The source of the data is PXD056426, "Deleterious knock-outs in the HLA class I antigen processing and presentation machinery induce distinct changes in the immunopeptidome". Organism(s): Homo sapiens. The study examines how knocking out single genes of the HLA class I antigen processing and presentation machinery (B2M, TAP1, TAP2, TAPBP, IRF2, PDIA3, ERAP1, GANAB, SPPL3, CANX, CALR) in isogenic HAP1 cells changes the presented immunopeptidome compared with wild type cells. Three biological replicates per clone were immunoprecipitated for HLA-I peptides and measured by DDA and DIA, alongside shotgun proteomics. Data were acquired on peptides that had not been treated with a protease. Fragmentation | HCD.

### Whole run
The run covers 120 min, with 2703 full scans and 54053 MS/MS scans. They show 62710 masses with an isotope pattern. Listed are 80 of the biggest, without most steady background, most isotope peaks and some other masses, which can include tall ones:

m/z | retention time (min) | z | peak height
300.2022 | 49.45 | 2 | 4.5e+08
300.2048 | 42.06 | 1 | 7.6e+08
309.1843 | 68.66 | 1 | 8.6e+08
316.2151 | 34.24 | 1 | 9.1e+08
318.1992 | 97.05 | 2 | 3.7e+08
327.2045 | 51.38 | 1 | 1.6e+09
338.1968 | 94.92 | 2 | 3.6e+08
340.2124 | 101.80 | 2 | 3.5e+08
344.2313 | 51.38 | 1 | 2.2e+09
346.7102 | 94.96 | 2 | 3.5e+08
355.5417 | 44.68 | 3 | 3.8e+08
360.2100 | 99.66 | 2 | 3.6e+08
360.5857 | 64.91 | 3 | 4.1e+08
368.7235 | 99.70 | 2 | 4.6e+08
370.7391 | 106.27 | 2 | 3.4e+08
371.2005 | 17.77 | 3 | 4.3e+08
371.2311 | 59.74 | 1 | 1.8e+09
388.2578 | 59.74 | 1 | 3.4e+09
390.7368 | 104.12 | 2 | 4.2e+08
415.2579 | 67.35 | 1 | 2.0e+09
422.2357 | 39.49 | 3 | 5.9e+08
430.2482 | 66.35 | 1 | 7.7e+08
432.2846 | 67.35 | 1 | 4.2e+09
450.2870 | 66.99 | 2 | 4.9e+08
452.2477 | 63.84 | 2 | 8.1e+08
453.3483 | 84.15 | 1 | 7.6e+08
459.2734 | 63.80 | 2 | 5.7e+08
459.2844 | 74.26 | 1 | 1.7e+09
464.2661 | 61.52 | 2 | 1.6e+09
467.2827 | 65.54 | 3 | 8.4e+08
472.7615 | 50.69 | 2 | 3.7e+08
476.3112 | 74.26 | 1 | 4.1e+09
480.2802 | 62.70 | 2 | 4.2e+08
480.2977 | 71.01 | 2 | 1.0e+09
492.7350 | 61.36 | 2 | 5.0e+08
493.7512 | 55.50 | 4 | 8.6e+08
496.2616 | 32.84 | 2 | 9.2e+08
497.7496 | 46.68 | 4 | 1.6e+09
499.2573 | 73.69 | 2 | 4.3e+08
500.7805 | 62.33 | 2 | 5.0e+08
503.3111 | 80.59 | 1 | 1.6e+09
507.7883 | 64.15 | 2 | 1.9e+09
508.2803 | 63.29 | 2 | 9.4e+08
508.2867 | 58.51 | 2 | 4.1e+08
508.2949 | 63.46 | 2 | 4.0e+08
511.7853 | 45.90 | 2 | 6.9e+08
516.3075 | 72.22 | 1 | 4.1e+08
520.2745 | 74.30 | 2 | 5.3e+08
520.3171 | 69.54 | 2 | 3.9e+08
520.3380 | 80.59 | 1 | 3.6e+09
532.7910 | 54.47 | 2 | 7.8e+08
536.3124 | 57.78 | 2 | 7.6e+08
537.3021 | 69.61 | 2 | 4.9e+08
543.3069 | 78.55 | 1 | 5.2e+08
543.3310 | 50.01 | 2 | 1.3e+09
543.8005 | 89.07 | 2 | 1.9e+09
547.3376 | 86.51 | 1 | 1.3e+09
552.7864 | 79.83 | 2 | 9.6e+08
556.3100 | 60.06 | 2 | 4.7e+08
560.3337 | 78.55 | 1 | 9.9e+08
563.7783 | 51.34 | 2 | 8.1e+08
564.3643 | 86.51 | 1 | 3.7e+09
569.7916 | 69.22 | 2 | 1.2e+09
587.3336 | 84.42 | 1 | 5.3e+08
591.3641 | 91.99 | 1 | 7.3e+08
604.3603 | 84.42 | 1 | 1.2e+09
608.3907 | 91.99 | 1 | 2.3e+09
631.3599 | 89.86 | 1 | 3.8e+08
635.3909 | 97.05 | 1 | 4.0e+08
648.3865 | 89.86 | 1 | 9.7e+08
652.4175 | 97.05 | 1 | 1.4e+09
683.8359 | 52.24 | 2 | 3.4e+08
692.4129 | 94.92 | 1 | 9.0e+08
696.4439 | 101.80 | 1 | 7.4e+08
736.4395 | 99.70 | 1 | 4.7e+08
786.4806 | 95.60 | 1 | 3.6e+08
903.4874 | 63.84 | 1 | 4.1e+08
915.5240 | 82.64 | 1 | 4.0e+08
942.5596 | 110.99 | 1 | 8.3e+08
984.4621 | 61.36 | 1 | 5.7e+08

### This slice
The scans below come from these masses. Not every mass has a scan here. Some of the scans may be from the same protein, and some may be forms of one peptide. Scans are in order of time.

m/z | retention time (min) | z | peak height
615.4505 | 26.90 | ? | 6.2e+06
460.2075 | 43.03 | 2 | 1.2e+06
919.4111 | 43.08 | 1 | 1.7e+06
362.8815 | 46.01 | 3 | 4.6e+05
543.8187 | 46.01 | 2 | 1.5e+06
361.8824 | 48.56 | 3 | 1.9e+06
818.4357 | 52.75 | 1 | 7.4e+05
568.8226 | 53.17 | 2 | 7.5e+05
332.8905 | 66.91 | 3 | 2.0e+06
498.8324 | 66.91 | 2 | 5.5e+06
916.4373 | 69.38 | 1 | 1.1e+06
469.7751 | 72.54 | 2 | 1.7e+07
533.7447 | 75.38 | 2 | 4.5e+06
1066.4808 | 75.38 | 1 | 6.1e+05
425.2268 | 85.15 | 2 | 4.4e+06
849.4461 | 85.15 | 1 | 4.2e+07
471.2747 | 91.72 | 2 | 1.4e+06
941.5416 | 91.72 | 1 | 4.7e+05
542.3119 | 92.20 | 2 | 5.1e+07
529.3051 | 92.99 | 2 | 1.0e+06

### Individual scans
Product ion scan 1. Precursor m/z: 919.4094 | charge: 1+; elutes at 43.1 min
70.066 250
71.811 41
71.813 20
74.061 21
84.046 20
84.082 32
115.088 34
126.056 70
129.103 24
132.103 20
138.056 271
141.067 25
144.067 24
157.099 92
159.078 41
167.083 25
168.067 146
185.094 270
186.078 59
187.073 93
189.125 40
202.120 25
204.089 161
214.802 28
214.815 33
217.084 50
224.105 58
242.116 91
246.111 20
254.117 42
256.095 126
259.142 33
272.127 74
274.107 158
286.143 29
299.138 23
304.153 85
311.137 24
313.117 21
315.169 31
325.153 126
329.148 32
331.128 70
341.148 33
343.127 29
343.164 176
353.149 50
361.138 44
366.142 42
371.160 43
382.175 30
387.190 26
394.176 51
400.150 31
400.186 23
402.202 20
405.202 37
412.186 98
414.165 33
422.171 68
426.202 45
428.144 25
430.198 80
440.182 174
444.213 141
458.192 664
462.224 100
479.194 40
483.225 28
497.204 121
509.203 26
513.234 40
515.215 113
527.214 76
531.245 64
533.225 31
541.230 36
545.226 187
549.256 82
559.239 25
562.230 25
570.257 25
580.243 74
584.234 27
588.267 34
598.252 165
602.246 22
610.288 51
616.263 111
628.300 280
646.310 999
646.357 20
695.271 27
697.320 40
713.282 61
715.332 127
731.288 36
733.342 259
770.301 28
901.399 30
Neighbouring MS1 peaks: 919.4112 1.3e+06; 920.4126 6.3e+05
Shortlist:
  GESPSGTDGL [almost certain, 99%]
Identified fragments: 646.31 -> y7; 458.19 -> b5; 628.30 -> y7-H2O; 185.09 -> int. SP; 733.34 -> y8; 70.07 -> imm. P; 343.16 -> a4; 440.18 -> b5-H2O; 598.25 -> b7-H2O; 274.11 -> b3; 444.21 -> y5-H2O; 715.33 -> y8-H2O; 497.20 -> b6-H2O; 515.22 -> b6; 616.26 -> b7; 462.22 -> y5; 187.07 -> b2; 157.10 -> int. SP-CO; 242.12 -> int. PSG; 304.15 -> y3; 549.26 -> y6; 430.20 -> a5; 272.13 -> int. SPS; 331.13 -> int. GTDG; 531.25 -> y6-H2O; 713.28 -> b8-H2O; 224.11 -> int. PSG-H2O; 217.08 -> int. ES; 361.14 -> int. SGTD; 371.16 -> b4; 254.12 -> int. SPS-H2O; 159.08 -> a2; 189.13 -> y2; 405.20 -> y4; 731.29 -> b8; 588.27 -> a7; 329.15 -> int. SPSG; 901.40 -> precursor-H2O; 286.14 -> y3-H2O; 770.30 -> b9-H2O; 387.19 -> y4-H2O; 167.08 -> int. SP-H2O; 74.06 -> imm. T; 246.11 -> a3; 84.05 -> imm. E-H2O; 132.10 -> y1

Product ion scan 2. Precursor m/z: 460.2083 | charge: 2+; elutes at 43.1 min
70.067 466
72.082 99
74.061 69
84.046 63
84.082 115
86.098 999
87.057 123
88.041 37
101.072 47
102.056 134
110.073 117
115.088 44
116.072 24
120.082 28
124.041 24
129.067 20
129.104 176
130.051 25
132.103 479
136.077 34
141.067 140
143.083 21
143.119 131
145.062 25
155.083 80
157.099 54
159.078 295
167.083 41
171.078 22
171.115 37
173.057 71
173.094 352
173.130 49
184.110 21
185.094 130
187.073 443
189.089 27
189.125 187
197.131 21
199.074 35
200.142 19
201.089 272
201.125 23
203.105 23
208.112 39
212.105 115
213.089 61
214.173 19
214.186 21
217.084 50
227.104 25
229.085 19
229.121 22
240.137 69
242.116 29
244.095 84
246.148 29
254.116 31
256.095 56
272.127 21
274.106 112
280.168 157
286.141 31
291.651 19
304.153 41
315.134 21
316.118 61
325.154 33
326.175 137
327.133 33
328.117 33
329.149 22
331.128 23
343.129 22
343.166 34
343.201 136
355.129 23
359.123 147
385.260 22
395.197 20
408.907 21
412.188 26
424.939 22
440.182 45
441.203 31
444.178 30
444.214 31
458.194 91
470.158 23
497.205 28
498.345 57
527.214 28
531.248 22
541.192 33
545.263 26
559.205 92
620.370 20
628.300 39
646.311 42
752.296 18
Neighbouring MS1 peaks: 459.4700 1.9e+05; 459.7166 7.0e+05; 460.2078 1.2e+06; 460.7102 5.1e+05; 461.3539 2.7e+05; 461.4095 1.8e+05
The same neutral mass as scan 1, at another charge and at about the same time. The peaks in common include scan 1's b2, b3, b5, y1, y2, y3 and y7.
Shortlist:
  GESPSGTDGL [almost certain, 99%]
Identified fragments: 86.10 -> imm. L/I; 132.10 -> y1; 70.07 -> imm. P; 187.07 -> b2; 159.08 -> a2; 189.13 -> y2; 102.06 -> imm. E; 185.09 -> int. SP; 274.11 -> b3; 458.19 -> b5; 173.06 -> int. DG; 74.06 -> imm. T; 84.05 -> imm. E-H2O; 256.10 -> b3-H2O; 157.10 -> int. SP-CO; 217.08 -> int. ES; 440.18 -> b5-H2O; 646.31 -> y7; 167.08 -> int. SP-H2O; 304.15 -> y3; 628.30 -> y7-H2O; 171.12 -> y2-H2O; 88.04 -> imm. D; 199.07 -> int. ES-H2O; 343.17 -> int. PSGT; 254.12 -> int. SPS-H2O; 444.21 -> y5-H2O; 286.14 -> y3-H2O; 242.12 -> int. PSG; 497.21 -> b6-H2O; 189.09 -> int. ES-CO; 145.06 -> int. SG; 331.13 -> int. GTDG; 531.25 -> y6-H2O; 329.15 -> int. SPSG; 272.13 -> int. SPS

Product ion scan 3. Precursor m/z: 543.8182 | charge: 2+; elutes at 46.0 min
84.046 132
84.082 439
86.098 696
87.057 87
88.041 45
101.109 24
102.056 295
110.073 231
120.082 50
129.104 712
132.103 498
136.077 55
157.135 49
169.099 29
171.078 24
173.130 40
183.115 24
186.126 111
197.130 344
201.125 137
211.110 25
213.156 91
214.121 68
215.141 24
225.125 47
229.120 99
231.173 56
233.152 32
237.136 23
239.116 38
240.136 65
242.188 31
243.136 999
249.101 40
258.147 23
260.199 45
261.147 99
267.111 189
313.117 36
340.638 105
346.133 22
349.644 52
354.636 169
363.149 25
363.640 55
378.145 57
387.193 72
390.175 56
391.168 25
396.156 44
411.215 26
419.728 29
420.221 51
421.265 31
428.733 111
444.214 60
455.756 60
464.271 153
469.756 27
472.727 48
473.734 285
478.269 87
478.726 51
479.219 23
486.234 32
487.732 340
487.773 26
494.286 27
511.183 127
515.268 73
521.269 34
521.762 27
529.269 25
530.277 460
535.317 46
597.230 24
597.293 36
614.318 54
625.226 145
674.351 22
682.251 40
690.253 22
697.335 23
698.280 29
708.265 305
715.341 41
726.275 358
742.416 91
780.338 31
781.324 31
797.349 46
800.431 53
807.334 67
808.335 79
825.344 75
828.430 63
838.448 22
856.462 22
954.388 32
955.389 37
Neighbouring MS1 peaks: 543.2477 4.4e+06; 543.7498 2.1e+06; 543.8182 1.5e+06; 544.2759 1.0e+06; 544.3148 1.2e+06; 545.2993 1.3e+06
Shortlist:
  KEENLKNVL [almost certain, 99%]
Identified fragments: 86.10 -> imm. L/I; 132.10 -> y1; 84.08 -> imm. K-NH3; 102.06 -> imm. E; 84.05 -> imm. E-H2O; 428.73 -> b7²⁺; 742.42 -> b6; 478.27 -> b8²⁺; 87.06 -> imm. N; 387.19 -> b3; 240.14 -> b2-H2O; 231.17 -> y2; 614.32 -> b5; 420.22 -> b7-NH3²⁺; 597.29 -> b5-NH3; 419.73 -> b7-H2O²⁺; 469.76 -> b8-NH3²⁺; 101.11 -> a1; 258.15 -> b2; 856.46 -> b7; 838.45 -> b7-H2O

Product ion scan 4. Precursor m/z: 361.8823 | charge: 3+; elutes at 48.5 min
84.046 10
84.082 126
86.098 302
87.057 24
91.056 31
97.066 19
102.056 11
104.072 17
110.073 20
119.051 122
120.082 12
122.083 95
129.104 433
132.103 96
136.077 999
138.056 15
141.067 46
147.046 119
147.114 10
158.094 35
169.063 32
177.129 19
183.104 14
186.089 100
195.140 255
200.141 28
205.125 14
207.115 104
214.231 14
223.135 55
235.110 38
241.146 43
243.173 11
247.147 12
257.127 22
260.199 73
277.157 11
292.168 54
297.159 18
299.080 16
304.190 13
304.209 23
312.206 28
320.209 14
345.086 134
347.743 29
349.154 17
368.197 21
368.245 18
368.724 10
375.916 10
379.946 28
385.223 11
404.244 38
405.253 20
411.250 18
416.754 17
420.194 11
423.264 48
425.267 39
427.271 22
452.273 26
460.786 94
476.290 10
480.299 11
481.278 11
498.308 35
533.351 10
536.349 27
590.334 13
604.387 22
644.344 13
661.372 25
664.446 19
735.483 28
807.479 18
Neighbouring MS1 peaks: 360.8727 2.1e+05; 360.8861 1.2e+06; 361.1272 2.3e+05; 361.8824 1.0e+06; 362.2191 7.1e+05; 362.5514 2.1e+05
Shortlist:
  YANAKIYKL [almost certain, 99%]
Identified fragments: 136.08 -> imm. Y; 86.10 -> imm. L/I; 84.08 -> imm. K-NH3; 207.12 -> a2; 186.09 -> int. AN; 132.10 -> y1; 460.79 -> y8²⁺; 260.20 -> y2; 292.17 -> int. YK; 423.26 -> y3; 425.27 -> y7²⁺; 235.11 -> b2; 158.09 -> int. AN-CO; 200.14 -> int. AK; 735.48 -> y6; 536.35 -> y4; 452.27 -> y8-NH3²⁺; 661.37 -> b6; 87.06 -> imm. N; 257.13 -> int. ANA; 427.27 -> int. NAKI; 405.25 -> y3-H2O; 664.45 -> y5; 368.25 -> y6²⁺; 416.75 -> y7-NH3²⁺; 349.15 -> b3; 644.34 -> b6-NH3; 243.17 -> y2-NH3; 385.22 -> int. ANAK; 277.16 -> int. IY; 420.19 -> b4; 533.35 -> int. KIYK; 476.29 -> int. AKIY

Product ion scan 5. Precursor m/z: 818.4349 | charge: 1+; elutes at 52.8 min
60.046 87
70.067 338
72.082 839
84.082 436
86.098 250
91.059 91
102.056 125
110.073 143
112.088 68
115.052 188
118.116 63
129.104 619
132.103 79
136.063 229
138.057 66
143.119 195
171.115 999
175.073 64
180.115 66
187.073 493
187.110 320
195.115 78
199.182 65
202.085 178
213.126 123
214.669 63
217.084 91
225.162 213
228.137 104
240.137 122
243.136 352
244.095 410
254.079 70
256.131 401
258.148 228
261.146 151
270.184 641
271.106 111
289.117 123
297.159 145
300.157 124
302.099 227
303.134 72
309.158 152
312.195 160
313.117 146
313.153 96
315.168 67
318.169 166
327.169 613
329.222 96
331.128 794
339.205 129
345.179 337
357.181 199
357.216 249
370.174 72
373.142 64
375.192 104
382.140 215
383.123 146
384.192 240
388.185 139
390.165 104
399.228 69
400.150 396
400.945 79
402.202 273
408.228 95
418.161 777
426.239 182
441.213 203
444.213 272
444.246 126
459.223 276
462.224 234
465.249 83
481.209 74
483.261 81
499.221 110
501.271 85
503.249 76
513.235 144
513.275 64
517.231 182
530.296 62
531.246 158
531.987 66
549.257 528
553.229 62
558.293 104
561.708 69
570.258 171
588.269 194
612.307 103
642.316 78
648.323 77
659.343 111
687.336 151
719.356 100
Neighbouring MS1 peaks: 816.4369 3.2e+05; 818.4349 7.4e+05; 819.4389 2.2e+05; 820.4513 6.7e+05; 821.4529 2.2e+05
Shortlist:
  VAVSSGGEL [almost certain, 99%]
Identified fragments: 171.12 -> b2; 72.08 -> imm. V; 331.13 -> int. SGGE; 270.18 -> b3; 549.26 -> y6; 244.10 -> int. GGE; 243.14 -> y2-H2O; 345.18 -> int. AVSS; 444.21 -> y5-H2O; 86.10 -> imm. L/I; 357.22 -> b4; 462.22 -> y5; 258.15 -> int. AVS; 357.18 -> y4-H2O; 143.12 -> a2; 426.24 -> b5-H2O; 202.09 -> int. SGG; 318.17 -> y3; 531.25 -> y6-H2O; 261.15 -> y2; 687.34 -> b8; 339.21 -> b4-H2O; 444.25 -> b5; 102.06 -> imm. E; 300.16 -> y3-H2O; 289.12 -> int. SSGG; 240.14 -> int. AVS-H2O; 659.34 -> a8; 375.19 -> y4; 558.29 -> b7; 329.22 -> a4; 60.05 -> imm. S; 501.27 -> b6; 483.26 -> b6-H2O; 132.10 -> y1; 648.32 -> y7; 530.30 -> a7

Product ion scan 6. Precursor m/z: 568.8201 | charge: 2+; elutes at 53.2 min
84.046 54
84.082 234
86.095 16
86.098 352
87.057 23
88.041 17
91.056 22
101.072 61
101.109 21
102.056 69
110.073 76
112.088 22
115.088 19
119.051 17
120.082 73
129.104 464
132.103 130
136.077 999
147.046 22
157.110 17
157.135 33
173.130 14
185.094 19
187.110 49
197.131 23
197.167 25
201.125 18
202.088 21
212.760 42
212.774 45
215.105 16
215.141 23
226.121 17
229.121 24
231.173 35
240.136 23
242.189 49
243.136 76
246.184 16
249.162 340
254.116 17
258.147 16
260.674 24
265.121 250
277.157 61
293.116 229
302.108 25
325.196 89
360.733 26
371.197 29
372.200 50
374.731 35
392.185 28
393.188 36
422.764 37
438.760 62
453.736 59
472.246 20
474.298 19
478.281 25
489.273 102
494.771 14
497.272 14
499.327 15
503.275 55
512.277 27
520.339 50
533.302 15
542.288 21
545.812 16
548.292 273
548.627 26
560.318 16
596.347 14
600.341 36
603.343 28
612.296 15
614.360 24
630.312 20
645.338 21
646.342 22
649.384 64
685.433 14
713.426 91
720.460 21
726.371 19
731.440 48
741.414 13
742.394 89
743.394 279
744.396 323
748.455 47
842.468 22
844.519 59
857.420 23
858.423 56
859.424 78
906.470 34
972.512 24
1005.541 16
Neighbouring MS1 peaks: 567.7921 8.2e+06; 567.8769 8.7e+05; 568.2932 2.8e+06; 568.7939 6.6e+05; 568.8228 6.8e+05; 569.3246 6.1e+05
Shortlist:
  YELKEKDVL [almost certain, 99%]
Identified fragments: 136.08 -> imm. Y; 86.10 -> imm. L/I; 265.12 -> a2; 84.08 -> imm. K-NH3; 293.12 -> b2; 132.10 -> y1; 713.43 -> y6-H2O; 102.06 -> imm. E; 453.74 -> b7²⁺; 844.52 -> y7; 503.28 -> b8²⁺; 84.05 -> imm. E-H2O; 731.44 -> y6; 422.76 -> y7²⁺; 231.17 -> y2; 906.47 -> b7; 603.34 -> y5; 478.28 -> y8-H2O²⁺; 645.34 -> b5-H2O; 101.11 -> imm. K; 472.25 -> int. EKDV; 474.30 -> y4; 88.04 -> imm. D; 1005.54 -> b8; 499.33 -> int. LKEK

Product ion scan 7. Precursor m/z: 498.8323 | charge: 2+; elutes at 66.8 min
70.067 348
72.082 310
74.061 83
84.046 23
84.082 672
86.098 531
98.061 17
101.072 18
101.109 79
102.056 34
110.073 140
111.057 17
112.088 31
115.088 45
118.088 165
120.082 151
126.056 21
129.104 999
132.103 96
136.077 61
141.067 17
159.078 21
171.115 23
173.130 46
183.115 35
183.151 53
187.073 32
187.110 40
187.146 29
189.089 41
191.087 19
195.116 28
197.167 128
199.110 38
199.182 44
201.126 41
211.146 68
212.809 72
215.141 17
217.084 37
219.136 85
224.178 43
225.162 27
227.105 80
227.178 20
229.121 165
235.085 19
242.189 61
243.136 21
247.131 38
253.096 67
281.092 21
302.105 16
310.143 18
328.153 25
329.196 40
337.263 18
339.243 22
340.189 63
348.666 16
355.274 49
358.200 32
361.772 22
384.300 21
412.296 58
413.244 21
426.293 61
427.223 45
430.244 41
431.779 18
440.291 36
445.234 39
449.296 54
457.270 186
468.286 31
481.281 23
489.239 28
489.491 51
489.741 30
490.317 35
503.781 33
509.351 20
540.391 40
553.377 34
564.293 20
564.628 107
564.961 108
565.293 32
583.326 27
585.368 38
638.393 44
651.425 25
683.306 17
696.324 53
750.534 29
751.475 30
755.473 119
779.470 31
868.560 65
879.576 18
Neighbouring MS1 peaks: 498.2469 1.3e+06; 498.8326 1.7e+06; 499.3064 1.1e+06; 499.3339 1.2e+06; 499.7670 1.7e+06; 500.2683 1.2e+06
Shortlist:
  KLGLKPLEV [almost certain, 98%]
Identified fragments: 84.08 -> imm. K-NH3; 86.10 -> imm. L/I; 70.07 -> imm. P; 72.08 -> imm. V; 457.27 -> y4; 118.09 -> y1; 229.12 -> y2-H2O; 755.47 -> y7; 101.11 -> a1; 868.56 -> y8; 340.19 -> int. PLE; 242.19 -> b2; 412.30 -> b4; 224.18 -> b2-H2O; 540.39 -> b5; 247.13 -> y2; 585.37 -> y5; 440.29 -> b8²⁺; 490.32 -> precursor-NH3²⁺; 102.06 -> imm. E; 468.29 -> int. KPLE; 750.53 -> b7; 225.16 -> b2-NH3; 84.05 -> imm. E-H2O; 339.24 -> int. LKP; 384.30 -> a4; 879.58 -> b8; 431.78 -> b8-NH3²⁺

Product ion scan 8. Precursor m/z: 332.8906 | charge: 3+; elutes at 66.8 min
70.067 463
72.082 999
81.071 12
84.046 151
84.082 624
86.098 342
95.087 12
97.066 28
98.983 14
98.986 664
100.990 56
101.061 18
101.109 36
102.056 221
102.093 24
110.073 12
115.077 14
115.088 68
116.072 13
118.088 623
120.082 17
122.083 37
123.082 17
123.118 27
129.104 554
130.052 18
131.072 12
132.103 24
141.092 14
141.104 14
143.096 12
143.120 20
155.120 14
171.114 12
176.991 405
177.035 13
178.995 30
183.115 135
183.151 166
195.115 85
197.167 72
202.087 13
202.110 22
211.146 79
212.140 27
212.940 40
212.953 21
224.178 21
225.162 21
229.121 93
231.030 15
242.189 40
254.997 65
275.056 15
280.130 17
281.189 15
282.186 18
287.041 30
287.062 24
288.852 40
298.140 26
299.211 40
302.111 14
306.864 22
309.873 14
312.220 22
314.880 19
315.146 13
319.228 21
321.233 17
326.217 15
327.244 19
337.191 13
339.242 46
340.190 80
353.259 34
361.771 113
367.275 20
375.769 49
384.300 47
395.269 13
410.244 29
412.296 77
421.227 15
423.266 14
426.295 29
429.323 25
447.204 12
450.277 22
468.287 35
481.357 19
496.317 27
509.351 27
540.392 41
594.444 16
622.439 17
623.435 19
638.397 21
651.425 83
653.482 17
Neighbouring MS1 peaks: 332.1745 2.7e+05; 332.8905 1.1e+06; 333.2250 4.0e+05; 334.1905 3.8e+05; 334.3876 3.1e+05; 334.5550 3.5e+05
Same neutral mass as scan 7, in a different charge state and at about the same time. Shared peaks include scan 7's b2, b4, b5 and y1.
Shortlist:
  KLGLKPLEV [almost certain, 99%]
Identified fragments: 72.08 -> imm. V; 84.08 -> imm. K-NH3; 118.09 -> y1; 70.07 -> imm. P; 86.10 -> imm. L/I; 102.06 -> imm. E; 84.05 -> imm. E-H2O; 229.12 -> y2-H2O; 340.19 -> int. PLE; 412.30 -> b4; 375.77 -> b7²⁺; 384.30 -> a4; 339.24 -> int. LKP; 540.39 -> b5; 299.21 -> b3; 242.19 -> b2; 101.11 -> a1; 468.29 -> int. KPLE; 319.23 -> b6²⁺; 225.16 -> b2-NH3; 224.18 -> b2-H2O; 282.19 -> b3-NH3; 141.10 -> b3-H2O²⁺; 395.27 -> b4-NH3

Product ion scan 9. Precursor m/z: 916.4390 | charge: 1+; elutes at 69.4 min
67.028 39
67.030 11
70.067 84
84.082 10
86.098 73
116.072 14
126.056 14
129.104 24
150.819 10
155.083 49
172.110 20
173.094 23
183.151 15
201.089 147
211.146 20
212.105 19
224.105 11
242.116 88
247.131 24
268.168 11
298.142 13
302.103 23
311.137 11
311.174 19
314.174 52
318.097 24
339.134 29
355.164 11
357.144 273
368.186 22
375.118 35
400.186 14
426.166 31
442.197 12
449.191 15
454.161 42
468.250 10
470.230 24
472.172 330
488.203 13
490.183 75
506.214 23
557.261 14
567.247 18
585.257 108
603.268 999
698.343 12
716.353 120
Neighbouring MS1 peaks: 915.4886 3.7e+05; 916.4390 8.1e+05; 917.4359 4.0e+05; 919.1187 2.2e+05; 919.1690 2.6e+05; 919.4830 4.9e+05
Shortlist:
  AELPGSDDL [almost certain, 99%]
Identified fragments: 603.27 -> y6; 472.17 -> int. PGSDD; 357.14 -> int. PGSD; 201.09 -> b2; 716.35 -> y7; 585.26 -> y6-H2O; 242.12 -> int. PGS; 70.07 -> imm. P; 86.10 -> imm. L/I; 314.17 -> b3; 155.08 -> int. PG; 375.12 -> int. GSDD; 247.13 -> y2; 318.10 -> int. SDD; 506.21 -> y5; 173.09 -> a2; 211.15 -> int. LP; 183.15 -> int. LP-CO; 449.19 -> y4; 488.20 -> y5-H2O; 698.34 -> y7-H2O; 224.11 -> int. PGS-H2O; 268.17 -> int. LPG; 468.25 -> b5

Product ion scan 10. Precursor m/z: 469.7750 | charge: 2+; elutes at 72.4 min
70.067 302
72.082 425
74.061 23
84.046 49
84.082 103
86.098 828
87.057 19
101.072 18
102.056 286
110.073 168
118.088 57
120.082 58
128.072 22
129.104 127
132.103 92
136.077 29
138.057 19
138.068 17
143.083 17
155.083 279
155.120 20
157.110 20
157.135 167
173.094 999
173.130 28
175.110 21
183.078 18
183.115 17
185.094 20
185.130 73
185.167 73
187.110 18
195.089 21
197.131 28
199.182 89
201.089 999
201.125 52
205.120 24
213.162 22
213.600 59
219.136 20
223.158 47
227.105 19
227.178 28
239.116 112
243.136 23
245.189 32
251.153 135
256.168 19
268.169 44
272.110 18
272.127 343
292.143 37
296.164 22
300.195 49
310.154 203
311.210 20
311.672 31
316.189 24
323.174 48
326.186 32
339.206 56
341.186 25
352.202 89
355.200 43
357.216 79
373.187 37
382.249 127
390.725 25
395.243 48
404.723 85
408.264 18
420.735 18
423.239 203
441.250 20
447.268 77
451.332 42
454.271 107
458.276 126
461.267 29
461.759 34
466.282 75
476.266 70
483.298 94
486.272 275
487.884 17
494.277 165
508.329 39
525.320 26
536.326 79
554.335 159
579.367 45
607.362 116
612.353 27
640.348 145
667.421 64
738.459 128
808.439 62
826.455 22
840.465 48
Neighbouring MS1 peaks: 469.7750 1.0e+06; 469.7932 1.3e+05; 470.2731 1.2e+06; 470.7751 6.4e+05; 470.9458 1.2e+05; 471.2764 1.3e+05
Shortlist:
  AEALATHIL [almost certain, 99%]
Identified fragments: 201.09 -> b2; 173.09 -> a2; 86.10 -> imm. L/I; 272.13 -> b3; 102.06 -> imm. E; 310.15 -> int. ATH; 423.24 -> int. LATH; 110.07 -> imm. H; 157.14 -> int. AL-CO; 554.34 -> y5; 251.15 -> int. HI; 738.46 -> y7; 382.25 -> y3; 239.12 -> int. TH; 483.30 -> y4; 132.10 -> y1; 352.20 -> int. THI; 357.22 -> int. ALAT; 536.33 -> y5-H2O; 185.13 -> int. AL; 667.42 -> y6; 84.05 -> imm. E-H2O; 223.16 -> int. HI-CO; 292.14 -> int. ATH-H2O; 245.19 -> y2; 227.18 -> y2-H2O; 74.06 -> imm. T; 256.17 -> int. ALA; 183.08 -> b2-H2O

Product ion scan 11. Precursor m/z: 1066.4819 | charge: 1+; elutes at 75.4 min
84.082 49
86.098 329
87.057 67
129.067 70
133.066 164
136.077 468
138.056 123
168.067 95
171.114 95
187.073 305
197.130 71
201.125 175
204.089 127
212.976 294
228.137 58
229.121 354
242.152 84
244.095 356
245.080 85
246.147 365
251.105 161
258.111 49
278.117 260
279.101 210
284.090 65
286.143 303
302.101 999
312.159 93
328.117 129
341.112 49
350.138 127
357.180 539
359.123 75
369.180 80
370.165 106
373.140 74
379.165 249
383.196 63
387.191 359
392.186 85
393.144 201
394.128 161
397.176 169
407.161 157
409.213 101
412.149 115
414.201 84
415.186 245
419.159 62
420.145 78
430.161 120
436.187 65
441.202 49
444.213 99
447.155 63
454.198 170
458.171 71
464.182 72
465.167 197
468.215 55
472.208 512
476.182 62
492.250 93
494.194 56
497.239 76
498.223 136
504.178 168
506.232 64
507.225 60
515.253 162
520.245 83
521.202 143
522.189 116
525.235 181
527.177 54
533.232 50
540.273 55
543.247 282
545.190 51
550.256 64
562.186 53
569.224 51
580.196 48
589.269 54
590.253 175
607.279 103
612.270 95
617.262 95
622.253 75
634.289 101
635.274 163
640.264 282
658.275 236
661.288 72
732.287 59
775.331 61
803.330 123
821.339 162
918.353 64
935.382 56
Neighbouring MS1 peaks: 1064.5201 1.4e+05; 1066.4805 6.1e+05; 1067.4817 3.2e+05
Shortlist:
  GEDLGADYNL [almost certain, 99%]
Identified fragments: 302.10 -> b3; 357.18 -> int. DLGA; 472.21 -> b5; 136.08 -> imm. Y; 246.15 -> y2; 387.19 -> a4; 244.10 -> int. GAD; 86.10 -> imm. L/I; 187.07 -> b2; 286.14 -> int. DLG; 640.26 -> b7-H2O; 543.25 -> b6; 415.19 -> b4; 658.28 -> b7; 393.14 -> int. DYN; 525.24 -> b6-H2O; 454.20 -> b5-H2O; 635.27 -> y6-NH3; 515.25 -> a6; 821.34 -> b8; 407.16 -> int. GADY; 350.14 -> int. ADY; 803.33 -> b8-H2O; 634.29 -> y6-H2O; 409.21 -> y3; 444.21 -> a5; 242.15 -> int. LGA; 464.18 -> int. ADYN; 87.06 -> imm. N; 918.35 -> b9-NH3; 506.23 -> y4-H2O; 228.14 -> y2-H2O; 935.38 -> b9

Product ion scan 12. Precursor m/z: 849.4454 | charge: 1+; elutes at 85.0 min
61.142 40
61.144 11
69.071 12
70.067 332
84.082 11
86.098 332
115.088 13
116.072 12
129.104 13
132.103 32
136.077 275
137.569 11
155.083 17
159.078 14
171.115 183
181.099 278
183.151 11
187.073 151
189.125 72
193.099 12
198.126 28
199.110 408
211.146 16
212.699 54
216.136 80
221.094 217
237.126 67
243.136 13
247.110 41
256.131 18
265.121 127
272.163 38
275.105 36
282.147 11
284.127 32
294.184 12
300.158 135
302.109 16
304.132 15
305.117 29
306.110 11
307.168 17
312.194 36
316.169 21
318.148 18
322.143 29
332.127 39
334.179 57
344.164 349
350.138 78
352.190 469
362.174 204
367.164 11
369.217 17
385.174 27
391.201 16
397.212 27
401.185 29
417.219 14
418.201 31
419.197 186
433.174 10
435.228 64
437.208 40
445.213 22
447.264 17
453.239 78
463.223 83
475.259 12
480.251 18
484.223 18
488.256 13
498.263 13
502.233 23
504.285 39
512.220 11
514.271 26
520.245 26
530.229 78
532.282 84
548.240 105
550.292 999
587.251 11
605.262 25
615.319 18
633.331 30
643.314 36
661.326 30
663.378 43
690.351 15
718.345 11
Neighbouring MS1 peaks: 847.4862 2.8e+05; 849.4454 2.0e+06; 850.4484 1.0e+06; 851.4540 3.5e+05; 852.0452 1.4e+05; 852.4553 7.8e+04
Shortlist:
  GEIPTYGL [almost certain, 99%]
Identified fragments: 550.29 -> y5; 352.19 -> y3; 199.11 -> int. PT; 344.16 -> int. PTY-H2O; 70.07 -> imm. P; 86.10 -> imm. L/I; 181.10 -> int. PT-H2O; 136.08 -> imm. Y; 221.09 -> int. YG; 362.17 -> int. PTY; 419.20 -> int. PTYG; 171.12 -> y2-H2O; 187.07 -> b2; 300.16 -> b3; 265.12 -> int. TY; 532.28 -> y5-H2O; 453.24 -> y4; 189.13 -> y2; 237.13 -> int. TY-CO; 435.23 -> y4-H2O; 334.18 -> y3-H2O; 663.38 -> y6; 247.11 -> int. TY-H2O; 272.16 -> a3; 643.31 -> b6-H2O; 312.19 -> int. IPT; 132.10 -> y1; 661.33 -> b6; 633.33 -> a6; 322.14 -> int. TYG; 397.21 -> b4; 480.25 -> b5-H2O; 369.22 -> a4; 211.15 -> int. IP; 304.13 -> int. TYG-H2O; 690.35 -> a7; 159.08 -> a2; 243.14 -> int. EI; 498.26 -> b5; 193.10 -> int. YG-CO; 294.18 -> int. IPT-H2O; 475.26 -> int. IPTY; 183.15 -> int. IP-CO; 718.35 -> b7

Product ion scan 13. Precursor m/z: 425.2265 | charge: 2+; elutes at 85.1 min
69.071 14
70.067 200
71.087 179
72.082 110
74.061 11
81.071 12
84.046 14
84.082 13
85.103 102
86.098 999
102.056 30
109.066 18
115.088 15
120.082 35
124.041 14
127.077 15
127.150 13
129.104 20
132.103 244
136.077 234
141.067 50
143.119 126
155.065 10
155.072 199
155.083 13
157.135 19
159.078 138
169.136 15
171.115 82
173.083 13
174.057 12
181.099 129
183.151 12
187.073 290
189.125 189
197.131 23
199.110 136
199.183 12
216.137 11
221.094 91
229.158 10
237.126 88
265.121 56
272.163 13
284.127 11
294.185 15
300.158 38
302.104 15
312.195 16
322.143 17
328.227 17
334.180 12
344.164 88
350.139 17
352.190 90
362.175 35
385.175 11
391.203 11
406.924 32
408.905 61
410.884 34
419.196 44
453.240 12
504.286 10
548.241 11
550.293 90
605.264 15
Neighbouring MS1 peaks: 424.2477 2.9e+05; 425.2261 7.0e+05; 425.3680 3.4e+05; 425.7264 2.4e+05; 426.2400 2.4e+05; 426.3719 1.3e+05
The same neutral mass as scan 12, at another charge and at about the same time. Recurring here: that scan's b2, b3, y1, y2, y3, y4 and y5.
Shortlist:
  GEIPTYGL [almost certain, 99%]
Identified fragments: 86.10 -> imm. L/I; 187.07 -> b2; 132.10 -> y1; 136.08 -> imm. Y; 70.07 -> imm. P; 189.13 -> y2; 159.08 -> a2; 199.11 -> int. PT; 181.10 -> int. PT-H2O; 221.09 -> int. YG; 352.19 -> y3; 550.29 -> y5; 237.13 -> int. TY-CO; 344.16 -> int. PTY-H2O; 171.12 -> y2-H2O; 265.12 -> int. TY; 419.20 -> int. PTYG; 300.16 -> b3; 362.18 -> int. PTY; 102.06 -> imm. E; 322.14 -> int. TYG; 312.20 -> int. IPT; 294.19 -> int. IPT-H2O; 84.05 -> imm. E-H2O; 272.16 -> a3; 334.18 -> y3-H2O; 453.24 -> y4; 74.06 -> imm. T

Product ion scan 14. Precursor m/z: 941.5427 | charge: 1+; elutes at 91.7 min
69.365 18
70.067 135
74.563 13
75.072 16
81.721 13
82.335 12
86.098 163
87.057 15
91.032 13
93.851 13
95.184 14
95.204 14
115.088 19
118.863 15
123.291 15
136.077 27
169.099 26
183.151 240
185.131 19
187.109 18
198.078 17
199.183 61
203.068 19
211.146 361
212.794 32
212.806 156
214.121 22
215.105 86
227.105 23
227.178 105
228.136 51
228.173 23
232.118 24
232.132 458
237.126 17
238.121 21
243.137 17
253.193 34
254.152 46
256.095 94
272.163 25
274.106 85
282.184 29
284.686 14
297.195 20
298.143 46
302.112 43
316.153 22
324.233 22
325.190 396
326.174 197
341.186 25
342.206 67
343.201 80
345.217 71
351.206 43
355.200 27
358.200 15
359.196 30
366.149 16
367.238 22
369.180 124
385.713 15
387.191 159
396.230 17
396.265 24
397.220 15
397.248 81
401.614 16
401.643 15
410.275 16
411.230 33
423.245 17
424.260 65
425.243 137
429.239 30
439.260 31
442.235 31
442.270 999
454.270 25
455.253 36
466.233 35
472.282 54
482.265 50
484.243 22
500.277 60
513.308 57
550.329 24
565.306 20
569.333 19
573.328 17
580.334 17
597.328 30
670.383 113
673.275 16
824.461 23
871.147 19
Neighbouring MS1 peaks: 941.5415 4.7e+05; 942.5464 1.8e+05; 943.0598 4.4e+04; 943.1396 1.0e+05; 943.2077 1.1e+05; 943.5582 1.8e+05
Shortlist:
  LLDSAPLNV [almost certain, 99%]
Identified fragments: 442.27 -> y4; 232.13 -> y2; 325.19 -> int. PLN; 86.10 -> imm. L/I; 387.19 -> int. LDSA; 425.24 -> y4-NH3; 70.07 -> imm. P; 227.18 -> b2; 256.10 -> int. DSA-H2O; 274.11 -> int. DSA; 345.22 -> y3; 342.21 -> b3; 424.26 -> y4-H2O; 199.18 -> a2; 500.28 -> b5; 513.31 -> y5; 472.28 -> a5; 482.27 -> b5-H2O; 298.14 -> int. LDS-H2O; 411.23 -> b4-H2O; 597.33 -> b6; 429.24 -> b4; 282.18 -> int. APL; 824.46 -> b8; 214.12 -> y2-H2O; 316.15 -> int. LDS; 569.33 -> a6; 396.23 -> int. APLN; 87.06 -> imm. N

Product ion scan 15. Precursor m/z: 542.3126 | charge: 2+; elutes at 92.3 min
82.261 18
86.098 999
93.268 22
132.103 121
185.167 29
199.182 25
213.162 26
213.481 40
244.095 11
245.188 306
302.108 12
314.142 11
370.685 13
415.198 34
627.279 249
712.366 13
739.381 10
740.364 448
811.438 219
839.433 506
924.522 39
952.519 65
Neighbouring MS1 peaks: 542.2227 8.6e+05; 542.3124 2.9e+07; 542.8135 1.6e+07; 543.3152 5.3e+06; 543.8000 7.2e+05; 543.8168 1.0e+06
Shortlist:
  REEPDLVLL [almost certain, 99%]
Identified fragments: 86.10 -> imm. L/I; 839.43 -> b7; 740.36 -> b6; 245.19 -> y2; 627.28 -> b5; 811.44 -> a7; 132.10 -> y1; 952.52 -> b8; 924.52 -> a8; 415.20 -> b3; 185.17 -> int. LV-CO; 213.16 -> int. LV; 370.69 -> b6²⁺; 712.37 -> a6; 314.14 -> b5²⁺

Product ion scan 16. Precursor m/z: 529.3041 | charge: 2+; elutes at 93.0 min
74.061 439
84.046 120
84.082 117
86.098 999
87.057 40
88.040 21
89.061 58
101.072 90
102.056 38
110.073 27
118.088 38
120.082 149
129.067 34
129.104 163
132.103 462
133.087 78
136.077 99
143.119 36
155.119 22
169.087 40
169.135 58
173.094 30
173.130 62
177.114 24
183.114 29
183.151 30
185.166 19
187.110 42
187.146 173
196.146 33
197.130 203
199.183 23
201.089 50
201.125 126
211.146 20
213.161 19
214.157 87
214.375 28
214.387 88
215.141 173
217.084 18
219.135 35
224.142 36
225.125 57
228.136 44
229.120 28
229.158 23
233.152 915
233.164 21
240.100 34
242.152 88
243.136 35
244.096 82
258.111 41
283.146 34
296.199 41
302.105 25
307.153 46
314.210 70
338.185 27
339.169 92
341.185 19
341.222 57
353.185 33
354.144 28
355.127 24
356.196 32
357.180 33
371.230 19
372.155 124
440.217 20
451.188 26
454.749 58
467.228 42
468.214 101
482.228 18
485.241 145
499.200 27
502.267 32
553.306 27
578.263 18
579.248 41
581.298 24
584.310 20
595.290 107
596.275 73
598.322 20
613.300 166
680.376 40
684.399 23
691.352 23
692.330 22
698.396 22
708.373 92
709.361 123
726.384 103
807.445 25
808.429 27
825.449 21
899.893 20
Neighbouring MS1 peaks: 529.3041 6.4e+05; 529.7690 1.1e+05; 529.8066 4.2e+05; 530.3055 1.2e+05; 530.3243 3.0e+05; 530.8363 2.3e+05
Shortlist:
  QLNEQLVTL [almost certain, 99%]
Identified fragments: 86.10 -> imm. L/I; 233.15 -> y2; 132.10 -> y1; 74.06 -> imm. T; 215.14 -> y2-H2O; 613.30 -> b5; 485.24 -> b4; 201.13 -> int. VT; 372.16 -> int. NEQ; 709.36 -> b6-NH3; 84.05 -> imm. E-H2O; 595.29 -> b5-H2O; 726.38 -> b6; 468.21 -> b4-NH3; 708.37 -> b6-H2O; 339.17 -> b3-NH3; 101.07 -> a1; 242.15 -> b2; 214.16 -> a2; 244.10 -> int. NE; 596.28 -> b5-NH3; 314.21 -> y3-H2O; 173.13 -> int. VT-CO; 341.22 -> int. QLV; 225.13 -> b2-NH3; 228.14 -> int. LN; 467.23 -> b4-H2O; 258.11 -> int. EQ; 87.06 -> imm. N; 102.06 -> imm. E; 224.14 -> b2-H2O; 240.10 -> int. EQ-H2O; 357.18 -> int. LNE; 356.20 -> b3; 183.11 -> int. VT-H2O; 354.14 -> int. NEQ-H2O; 808.43 -> b7-NH3; 338.19 -> b3-H2O; 807.45 -> b7-H2O; 684.40 -> y6-H2O; 698.40 -> a6; 825.45 -> b7; 213.16 -> int. LV; 185.17 -> int. LV-CO

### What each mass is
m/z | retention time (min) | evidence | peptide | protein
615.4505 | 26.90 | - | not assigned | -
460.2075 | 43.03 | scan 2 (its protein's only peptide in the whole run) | GESPSGTDGL | AGRN (rests on one peptide)
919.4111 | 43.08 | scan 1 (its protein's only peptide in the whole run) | GESPSGTDGL | AGRN (rests on one peptide)
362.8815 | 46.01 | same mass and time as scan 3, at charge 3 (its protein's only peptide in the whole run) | KEENLKNVL | WDHD1 (rests on one peptide)
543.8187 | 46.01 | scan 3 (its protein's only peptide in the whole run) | KEENLKNVL | WDHD1 (rests on one peptide)
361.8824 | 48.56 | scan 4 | YANAKIYKL | EIF2S3
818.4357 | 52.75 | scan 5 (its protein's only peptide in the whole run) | VAVSSGGEL | EIF2B1 (rests on one peptide)
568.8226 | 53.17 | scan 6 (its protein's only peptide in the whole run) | YELKEKDVL | SNIP1 (rests on one peptide)
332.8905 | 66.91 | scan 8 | KLGLKPLEV | SART1
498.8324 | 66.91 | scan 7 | KLGLKPLEV | SART1
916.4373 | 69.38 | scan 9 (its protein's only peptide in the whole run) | AELPGSDDL | RFLNB (rests on one peptide)
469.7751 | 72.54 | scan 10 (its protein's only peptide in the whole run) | AEALATHIL | AKAP11 (rests on one peptide)
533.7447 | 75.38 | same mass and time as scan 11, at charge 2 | GEDLGADYNL | FASN
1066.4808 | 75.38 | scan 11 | GEDLGADYNL | FASN
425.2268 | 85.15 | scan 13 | GEIPTYGL | SART1
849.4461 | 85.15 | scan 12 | GEIPTYGL | SART1
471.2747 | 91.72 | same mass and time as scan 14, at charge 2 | LLDSAPLNV | WDR36
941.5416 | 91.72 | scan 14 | LLDSAPLNV | WDR36
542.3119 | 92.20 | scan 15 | REEPDLVLL | MEN1
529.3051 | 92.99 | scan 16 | QLNEQLVTL | WDR36

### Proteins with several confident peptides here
- Scans 7, 8, 12 and 13: 2 peptides of U4/U6.U5 tri-snRNP-associated protein 1 (SART1, O43290). These scans cover residues 129-137 and 564-571 of its 800 residues.
- Scans 14 and 16: 2 peptides of WD repeat-containing protein 36 (WDR36, Q8NI36). These scans cover residues 605-613 and 690-698 of its 895 residues.